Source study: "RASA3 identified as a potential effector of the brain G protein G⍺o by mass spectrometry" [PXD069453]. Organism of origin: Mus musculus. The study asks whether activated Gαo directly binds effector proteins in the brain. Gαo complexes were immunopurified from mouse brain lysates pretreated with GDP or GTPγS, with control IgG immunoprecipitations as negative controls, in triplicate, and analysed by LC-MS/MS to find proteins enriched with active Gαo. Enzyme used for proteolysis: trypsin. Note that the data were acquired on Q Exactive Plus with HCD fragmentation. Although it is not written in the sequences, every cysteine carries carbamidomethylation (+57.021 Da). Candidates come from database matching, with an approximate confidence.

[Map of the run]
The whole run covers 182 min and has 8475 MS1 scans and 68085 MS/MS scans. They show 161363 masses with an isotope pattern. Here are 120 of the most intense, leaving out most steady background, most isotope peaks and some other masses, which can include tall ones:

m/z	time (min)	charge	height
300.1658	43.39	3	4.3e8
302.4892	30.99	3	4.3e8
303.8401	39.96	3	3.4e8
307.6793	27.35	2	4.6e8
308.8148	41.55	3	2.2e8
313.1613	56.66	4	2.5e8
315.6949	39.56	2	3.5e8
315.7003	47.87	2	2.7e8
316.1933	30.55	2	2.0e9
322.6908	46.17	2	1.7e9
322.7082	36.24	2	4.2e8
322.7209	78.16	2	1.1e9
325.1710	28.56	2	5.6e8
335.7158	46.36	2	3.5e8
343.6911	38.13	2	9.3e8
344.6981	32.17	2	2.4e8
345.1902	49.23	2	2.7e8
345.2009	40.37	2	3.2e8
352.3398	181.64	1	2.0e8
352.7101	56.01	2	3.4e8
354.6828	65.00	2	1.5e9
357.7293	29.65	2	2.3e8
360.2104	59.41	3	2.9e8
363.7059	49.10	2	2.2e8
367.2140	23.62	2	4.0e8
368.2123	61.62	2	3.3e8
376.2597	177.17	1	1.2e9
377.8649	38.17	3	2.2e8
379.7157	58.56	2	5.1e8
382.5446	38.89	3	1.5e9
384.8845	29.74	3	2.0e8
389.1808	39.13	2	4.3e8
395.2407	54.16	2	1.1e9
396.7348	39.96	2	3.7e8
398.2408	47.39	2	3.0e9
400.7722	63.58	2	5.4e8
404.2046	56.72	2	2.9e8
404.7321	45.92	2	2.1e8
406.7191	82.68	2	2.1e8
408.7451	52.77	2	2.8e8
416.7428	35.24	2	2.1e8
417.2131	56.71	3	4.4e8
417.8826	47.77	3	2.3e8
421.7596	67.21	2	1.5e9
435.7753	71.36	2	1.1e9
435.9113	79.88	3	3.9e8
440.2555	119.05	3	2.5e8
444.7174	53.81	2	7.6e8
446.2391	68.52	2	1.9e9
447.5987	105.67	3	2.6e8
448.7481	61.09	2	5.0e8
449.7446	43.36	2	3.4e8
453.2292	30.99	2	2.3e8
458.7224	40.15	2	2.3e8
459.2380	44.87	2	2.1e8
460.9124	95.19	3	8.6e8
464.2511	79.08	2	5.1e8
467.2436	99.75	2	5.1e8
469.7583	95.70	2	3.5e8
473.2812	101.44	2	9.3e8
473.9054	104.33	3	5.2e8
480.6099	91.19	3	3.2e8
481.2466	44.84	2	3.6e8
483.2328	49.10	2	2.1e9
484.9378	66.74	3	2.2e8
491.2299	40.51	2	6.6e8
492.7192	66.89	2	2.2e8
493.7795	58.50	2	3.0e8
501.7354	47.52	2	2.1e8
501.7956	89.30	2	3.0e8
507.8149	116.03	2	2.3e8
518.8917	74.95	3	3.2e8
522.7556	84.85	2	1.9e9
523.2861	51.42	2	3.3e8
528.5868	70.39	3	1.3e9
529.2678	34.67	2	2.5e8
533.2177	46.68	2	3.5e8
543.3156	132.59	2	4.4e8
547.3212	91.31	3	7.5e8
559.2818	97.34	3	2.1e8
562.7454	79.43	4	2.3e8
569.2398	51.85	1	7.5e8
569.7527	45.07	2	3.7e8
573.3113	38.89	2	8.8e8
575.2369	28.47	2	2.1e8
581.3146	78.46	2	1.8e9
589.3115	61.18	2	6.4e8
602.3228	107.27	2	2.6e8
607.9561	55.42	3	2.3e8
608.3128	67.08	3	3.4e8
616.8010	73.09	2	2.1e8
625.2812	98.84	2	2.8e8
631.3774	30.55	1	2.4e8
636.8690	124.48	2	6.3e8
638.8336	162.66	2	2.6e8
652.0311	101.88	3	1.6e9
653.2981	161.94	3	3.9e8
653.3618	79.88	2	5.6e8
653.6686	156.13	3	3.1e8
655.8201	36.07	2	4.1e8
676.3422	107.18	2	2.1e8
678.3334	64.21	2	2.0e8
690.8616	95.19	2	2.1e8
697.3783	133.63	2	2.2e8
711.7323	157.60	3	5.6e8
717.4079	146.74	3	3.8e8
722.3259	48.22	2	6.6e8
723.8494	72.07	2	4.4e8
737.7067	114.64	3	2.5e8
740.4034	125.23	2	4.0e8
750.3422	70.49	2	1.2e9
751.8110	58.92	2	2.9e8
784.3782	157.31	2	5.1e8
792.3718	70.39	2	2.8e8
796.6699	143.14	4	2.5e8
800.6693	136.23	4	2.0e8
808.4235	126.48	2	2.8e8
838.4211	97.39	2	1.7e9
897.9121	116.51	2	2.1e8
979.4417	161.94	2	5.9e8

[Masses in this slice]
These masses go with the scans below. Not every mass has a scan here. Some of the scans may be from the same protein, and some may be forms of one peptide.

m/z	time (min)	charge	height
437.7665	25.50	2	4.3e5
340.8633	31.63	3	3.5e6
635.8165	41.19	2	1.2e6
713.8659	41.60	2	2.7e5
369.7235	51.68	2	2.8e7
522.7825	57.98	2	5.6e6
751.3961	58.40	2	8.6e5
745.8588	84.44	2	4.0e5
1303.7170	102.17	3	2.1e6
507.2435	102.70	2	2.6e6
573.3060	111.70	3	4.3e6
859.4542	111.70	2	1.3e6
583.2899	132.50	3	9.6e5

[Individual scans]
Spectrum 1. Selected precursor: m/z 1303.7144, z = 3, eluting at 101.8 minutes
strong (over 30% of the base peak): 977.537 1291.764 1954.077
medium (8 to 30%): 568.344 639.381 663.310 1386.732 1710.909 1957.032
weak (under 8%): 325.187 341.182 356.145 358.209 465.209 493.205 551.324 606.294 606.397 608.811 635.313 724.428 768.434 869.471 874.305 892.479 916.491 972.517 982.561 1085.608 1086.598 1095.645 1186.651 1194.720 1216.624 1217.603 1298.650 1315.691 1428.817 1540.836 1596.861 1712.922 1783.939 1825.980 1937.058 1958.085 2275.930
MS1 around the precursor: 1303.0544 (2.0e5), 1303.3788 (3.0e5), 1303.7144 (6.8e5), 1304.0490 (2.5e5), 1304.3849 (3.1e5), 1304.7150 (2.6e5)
Candidate peptides: no reliable match

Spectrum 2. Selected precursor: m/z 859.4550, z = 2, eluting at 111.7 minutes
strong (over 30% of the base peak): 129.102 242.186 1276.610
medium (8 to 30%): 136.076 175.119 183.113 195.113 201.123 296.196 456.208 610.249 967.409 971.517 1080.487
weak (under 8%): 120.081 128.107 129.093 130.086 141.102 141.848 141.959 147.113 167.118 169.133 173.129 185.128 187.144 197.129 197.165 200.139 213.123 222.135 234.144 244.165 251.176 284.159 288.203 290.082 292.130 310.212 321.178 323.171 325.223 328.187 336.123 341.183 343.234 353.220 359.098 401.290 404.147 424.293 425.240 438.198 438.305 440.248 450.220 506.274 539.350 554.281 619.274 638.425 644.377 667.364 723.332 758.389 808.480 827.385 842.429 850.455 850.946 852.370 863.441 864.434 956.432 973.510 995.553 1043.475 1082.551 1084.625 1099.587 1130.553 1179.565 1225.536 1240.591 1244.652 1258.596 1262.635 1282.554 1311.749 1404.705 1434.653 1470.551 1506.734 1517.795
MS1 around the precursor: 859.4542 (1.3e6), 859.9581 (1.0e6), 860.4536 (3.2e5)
Candidate peptides:
1. VTLKPVLDEICESSK, 99%
Protein: Ras GTPase-activating protein 2 (Rasa2, P58069)
Annotated peaks:
129.10: y1-H2O
130.09: y1-NH3
147.11: y1
169.13: PV-CO internal
173.13: a2
183.11: b2-H2O
197.13: PV internal
201.12: b2
234.14: y2
242.19: LK internal
290.08: CE internal
296.20: b3-H2O
310.21: PVL internal
321.18: y3
325.22: KPV internal
328.19: VLD internal
343.23: TLK internal
424.29: b4-H2O
425.24: PVLD internal
438.31: LKPV internal
450.22: y4
539.35: b5
554.28: PVLDE internal
610.25: y5
638.43: b6
667.36: PVLDEI internal
723.33: y6
850.46: p-H2O++
850.95: p-NH3++
852.37: y7
967.41: y8
1080.49: y9
1179.57: y10
1258.60: y11-H2O
1276.61: y11
1404.71: y12
1517.80: y13

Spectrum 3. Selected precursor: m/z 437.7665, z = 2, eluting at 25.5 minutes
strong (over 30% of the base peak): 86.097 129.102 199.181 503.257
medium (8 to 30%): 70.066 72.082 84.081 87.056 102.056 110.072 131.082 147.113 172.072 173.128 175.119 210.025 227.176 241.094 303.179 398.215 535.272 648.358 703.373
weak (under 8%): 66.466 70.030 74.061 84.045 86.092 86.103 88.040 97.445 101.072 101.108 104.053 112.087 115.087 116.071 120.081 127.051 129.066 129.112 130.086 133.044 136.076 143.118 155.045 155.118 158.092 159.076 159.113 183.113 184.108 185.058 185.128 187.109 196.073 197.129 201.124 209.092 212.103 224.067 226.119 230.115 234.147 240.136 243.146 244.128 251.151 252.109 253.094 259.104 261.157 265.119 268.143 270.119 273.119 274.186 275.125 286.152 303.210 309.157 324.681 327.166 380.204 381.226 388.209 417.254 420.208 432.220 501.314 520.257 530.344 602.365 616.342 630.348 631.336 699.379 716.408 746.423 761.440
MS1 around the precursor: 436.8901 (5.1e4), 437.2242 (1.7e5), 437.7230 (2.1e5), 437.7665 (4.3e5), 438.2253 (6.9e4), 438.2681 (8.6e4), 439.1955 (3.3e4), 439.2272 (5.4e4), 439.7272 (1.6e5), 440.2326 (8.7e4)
Candidate peptides:
1. LLLHHNK, 99%
Protein: Ras GTPase-activating protein 2 (Rasa2, P58069)
Annotated peaks:
84.08: imm(K-NH3)
86.10: imm(L/I)
87.06: imm(N)
101.11: imm(K)
110.07: imm(H)
129.10: y1-H2O
130.09: y1-NH3
147.11: y1
199.18: a2
227.18: b2
243.15: y2-H2O
244.13: y2-NH3
261.16: y2
268.14: y4++
324.68: y5++
380.20: y3-H2O
381.23: y6++
388.21: LHH internal
398.22: y3
535.27: y4
631.34: y5-NH3
648.36: y5
761.44: y6
Probable second peptide in the scan: GNSLAEQR, 2+, precursor 437.72. Ions: b2 172.07, y1 175.12, b3 259.10, y2 303.18, y3 432.22, y4 503.26, y5 616.34, y6 703.37

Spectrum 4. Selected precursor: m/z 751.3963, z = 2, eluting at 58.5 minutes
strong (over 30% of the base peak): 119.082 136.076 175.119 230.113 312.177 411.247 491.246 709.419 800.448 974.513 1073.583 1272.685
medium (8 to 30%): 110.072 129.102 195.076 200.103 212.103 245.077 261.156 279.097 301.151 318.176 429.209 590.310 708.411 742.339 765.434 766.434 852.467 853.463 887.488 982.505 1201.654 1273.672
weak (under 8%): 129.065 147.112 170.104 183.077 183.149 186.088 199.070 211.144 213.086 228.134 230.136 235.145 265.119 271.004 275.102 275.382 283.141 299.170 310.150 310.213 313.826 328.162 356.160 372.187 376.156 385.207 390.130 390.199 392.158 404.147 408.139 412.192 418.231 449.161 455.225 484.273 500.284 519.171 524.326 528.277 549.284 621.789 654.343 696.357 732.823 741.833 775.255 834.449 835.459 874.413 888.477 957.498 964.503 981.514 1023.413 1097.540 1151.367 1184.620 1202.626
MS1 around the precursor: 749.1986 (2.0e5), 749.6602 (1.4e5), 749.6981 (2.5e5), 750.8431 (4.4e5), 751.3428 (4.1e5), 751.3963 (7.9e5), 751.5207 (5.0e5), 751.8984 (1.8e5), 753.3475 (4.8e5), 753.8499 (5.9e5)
Candidate peptides:
1. TQAQVSSPIVTENK, 99%
Protein: Rho GTPase-activating protein 32 (Arhgap32, Q811P8)
Annotated peaks:
129.10: y1-H2O
147.11: y1
183.15: PI-CO internal
200.10: QA internal
211.14: PI internal
212.10: b2-H2O
213.09: b2-NH3
228.13: QV internal
230.11: b2
261.16: y2
283.14: b3-H2O
299.17: AQV internal
301.15: b3
310.21: PIV internal
328.16: QAQ internal
372.19: y3-H2O
385.21: SSPI internal
390.20: y3
429.21: b4
491.25: y4
500.28: a5
528.28: b5
590.31: y5
654.34: PIVTEN internal
800.45: y7
887.49: y8
974.51: y9
1073.58: y10
1184.62: y11-NH3
1272.69: y12

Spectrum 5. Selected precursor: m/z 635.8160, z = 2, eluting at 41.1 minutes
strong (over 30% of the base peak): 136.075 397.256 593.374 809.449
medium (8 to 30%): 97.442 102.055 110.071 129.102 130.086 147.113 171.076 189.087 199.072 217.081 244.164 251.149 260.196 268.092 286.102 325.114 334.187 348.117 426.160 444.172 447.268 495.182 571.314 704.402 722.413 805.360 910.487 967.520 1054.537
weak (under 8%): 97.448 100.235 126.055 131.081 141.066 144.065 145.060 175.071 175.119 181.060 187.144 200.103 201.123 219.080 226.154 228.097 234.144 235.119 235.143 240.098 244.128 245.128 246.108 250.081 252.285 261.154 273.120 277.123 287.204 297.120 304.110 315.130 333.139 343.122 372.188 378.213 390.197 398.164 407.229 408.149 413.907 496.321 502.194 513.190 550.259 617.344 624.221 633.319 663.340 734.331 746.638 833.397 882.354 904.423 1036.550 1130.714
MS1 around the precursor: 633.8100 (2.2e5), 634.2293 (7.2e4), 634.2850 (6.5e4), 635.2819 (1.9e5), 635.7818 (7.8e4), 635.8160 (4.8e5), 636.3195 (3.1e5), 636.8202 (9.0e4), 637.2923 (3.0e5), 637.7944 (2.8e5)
Candidate peptides:
1. ESSGTSEPVHLK, 99%
Protein: Ras GTPase-activating protein 2 (Rasa2, P58069)
Annotated peaks:
102.06: a1
110.07: imm(H)
129.10: y1-H2O
130.09: y1-NH3
145.06: SG internal
147.11: y1
175.07: SS internal
189.09: a2
199.07: b2-H2O
217.08: b2
228.10: SGT-H2O internal
246.11: SGT internal
251.15: HL internal
260.20: y2
286.10: b3-H2O
304.11: b3
333.14: SSGT internal
334.19: PVH internal
343.12: b4-H2O
397.26: y3
444.17: b5-H2O
447.27: PVHL internal
496.32: y4
593.37: y5
704.40: y6-H2O
722.41: y6
809.45: y7
910.49: y8
967.52: y9
1036.55: y10-H2O
1054.54: y10

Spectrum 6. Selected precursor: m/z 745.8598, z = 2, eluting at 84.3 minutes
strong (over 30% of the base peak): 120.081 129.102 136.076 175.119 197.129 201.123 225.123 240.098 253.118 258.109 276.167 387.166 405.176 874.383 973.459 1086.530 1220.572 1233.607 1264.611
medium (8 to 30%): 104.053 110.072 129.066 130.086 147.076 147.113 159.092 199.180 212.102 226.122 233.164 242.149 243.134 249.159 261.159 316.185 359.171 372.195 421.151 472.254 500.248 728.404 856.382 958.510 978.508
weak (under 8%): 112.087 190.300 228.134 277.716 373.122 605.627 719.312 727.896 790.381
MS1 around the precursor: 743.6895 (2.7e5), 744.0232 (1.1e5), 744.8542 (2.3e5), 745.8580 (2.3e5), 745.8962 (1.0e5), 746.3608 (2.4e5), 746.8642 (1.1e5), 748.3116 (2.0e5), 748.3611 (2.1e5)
Candidate peptides:
1. EQFLVEPQEDTR, 99%
Protein: Ubiquitin carboxyl-terminal hydrolase 11 (Usp11, Q99K46)
Annotated peaks:
112.09: imm(R-NH3)
120.08: imm(F)
175.12: y1
233.16: FL-CO internal
240.10: b2-H2O
258.11: b2
261.16: FL internal
276.17: y2
387.17: b3-H2O
405.18: b3
500.25: b4-H2O
856.38: y7-H2O
874.38: y7
973.46: y8
1086.53: y9
1233.61: y10

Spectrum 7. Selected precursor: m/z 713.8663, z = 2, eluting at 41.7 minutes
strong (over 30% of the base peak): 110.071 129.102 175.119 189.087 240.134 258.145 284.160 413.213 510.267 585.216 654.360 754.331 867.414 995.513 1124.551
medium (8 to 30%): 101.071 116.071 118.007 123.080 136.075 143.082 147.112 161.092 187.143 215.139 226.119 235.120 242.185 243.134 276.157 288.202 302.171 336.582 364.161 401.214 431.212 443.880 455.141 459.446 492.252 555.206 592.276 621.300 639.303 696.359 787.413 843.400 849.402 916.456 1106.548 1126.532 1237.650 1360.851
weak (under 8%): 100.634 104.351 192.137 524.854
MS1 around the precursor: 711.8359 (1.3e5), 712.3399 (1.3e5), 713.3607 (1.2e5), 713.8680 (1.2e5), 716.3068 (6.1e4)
Candidate peptides:
1. STIEKLDEPHEK as its M+1 isotope, 99%
Protein: Ras GTPase-activating protein 2 (Rasa2, P58069)
Annotated peaks:
110.07: imm(H)
129.10: y1-H2O
147.11: y1
161.09: a2
187.14: TI-CO internal
189.09: b2
215.14: TI internal
235.12: PH internal
242.19: KL internal
243.13: IE internal
258.15: y2-H2O
276.16: y2
284.16: b3-H2O
302.17: b3
364.16: EPH internal
413.21: y3
431.21: b4
492.25: y4-H2O
510.27: y4
621.30: y5-H2O
639.30: y5
754.33: y6
787.41: b7
849.40: y7-H2O
867.41: y7
916.46: b8
995.51: y8
1106.55: y9-H2O
1124.55: y9
1237.65: y10

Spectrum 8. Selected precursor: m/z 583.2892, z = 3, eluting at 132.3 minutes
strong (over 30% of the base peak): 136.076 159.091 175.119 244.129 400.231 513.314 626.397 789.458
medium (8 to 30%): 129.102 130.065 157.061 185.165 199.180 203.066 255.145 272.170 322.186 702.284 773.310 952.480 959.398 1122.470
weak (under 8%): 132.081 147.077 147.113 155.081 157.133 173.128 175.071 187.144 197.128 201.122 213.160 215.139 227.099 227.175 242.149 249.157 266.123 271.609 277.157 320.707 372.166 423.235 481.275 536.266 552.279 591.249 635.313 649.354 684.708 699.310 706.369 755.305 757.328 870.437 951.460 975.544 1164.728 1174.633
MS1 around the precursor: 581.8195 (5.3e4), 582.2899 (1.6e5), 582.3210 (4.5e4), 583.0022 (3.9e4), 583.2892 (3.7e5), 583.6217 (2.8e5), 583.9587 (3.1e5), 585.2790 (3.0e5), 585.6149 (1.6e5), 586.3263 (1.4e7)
Candidate peptides:
1. SDSFHQAWYLLQPR, 99%
Protein: Ras GTPase-activating protein 2 (Rasa2, P58069)
Annotated peaks:
136.08: imm(Y)
159.09: imm(W)
175.07: a2
175.12: y1
199.18: LL-CO internal
203.07: b2
227.18: LL internal
242.15: LQ internal
255.15: y2-NH3
266.12: HQ internal
272.17: y2
372.17: SFH internal
400.23: y3
513.31: y4
626.40: y5
702.28: b6
755.31: b7-H2O
789.46: y6
959.40: b8
975.54: y7
1122.47: b9
1174.63: y9

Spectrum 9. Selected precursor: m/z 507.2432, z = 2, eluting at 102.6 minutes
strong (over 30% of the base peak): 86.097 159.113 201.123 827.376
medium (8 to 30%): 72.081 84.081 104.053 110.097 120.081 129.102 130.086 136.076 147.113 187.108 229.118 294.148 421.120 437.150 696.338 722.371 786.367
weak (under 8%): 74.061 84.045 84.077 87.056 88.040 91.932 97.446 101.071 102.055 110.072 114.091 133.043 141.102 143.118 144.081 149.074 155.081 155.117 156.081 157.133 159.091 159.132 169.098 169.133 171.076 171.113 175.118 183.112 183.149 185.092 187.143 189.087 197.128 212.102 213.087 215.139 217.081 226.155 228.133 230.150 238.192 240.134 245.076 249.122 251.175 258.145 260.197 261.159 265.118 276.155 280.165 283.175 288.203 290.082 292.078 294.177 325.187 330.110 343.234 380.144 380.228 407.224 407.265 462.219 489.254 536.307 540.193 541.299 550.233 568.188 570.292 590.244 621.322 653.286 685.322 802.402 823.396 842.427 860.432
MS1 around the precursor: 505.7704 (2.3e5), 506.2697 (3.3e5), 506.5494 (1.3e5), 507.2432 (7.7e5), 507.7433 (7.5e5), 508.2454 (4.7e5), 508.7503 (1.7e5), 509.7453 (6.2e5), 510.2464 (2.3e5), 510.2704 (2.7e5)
Candidate peptides:
1. SVMCEFLK, 99%
Protein: Ras GTPase-activating protein 2 (Rasa2, P58069)
Annotated peaks:
72.08: imm(V)
84.05: imm(E-H2O)
84.08: imm(K-NH3)
86.10: imm(L/I)
102.06: imm(E)
104.05: imm(M)
120.08: imm(F)
129.10: y1-H2O
130.09: y1-NH3
133.04: imm(C(cam))
147.11: y1
159.11: a2
169.10: b2-H2O
187.11: b2
260.20: y2
261.16: FL internal
290.08: CE internal
292.08: MC internal
407.27: y3
421.12: MCE internal
437.15: CEF internal
536.31: y4
550.23: CEFL internal
568.19: MCEF internal
696.34: y5
827.38: y6

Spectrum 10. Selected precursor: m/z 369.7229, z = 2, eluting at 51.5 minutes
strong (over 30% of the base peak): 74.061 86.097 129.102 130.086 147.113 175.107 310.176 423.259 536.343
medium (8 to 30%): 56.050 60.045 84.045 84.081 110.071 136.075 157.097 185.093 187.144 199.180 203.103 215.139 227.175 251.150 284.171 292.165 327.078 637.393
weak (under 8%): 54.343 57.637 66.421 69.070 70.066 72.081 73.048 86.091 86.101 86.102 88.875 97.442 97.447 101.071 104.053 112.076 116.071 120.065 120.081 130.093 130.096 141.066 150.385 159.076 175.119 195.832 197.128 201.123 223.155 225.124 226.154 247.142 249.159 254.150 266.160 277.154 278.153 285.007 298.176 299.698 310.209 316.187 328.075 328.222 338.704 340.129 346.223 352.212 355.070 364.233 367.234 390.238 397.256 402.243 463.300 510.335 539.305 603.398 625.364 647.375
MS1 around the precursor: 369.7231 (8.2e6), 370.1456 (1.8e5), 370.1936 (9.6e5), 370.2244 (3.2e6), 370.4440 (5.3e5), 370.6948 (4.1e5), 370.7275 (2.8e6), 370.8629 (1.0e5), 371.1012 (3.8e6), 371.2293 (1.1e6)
Candidate peptides: unassigned

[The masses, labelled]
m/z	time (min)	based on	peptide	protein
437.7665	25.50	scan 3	LLLHHNK	Rasa2
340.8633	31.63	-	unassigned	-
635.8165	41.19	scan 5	ESSGTSEPVHLK	Rasa2
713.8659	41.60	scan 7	STIEKLDEPHEK as its M+1 isotope	Rasa2
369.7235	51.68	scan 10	unassigned	-
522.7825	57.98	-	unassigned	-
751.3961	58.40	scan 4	TQAQVSSPIVTENK	Arhgap32
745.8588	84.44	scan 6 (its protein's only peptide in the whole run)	EQFLVEPQEDTR	Usp11 (rests on one peptide)
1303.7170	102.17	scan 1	unassigned	-
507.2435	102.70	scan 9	SVMCEFLK	Rasa2
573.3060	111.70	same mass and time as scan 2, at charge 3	VTLKPVLDEICESSK	Rasa2
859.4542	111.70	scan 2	VTLKPVLDEICESSK	Rasa2
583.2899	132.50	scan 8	SDSFHQAWYLLQPR	Rasa2

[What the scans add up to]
- Scans 2, 3, 5, 7, 8 and 9: 6 peptides of Ras GTPase-activating protein 2 (Rasa2, P58069). These scans cover residues 280-293, 366-372, 419-433, 563-570, 595-606 and 813-824 of its 847 residues.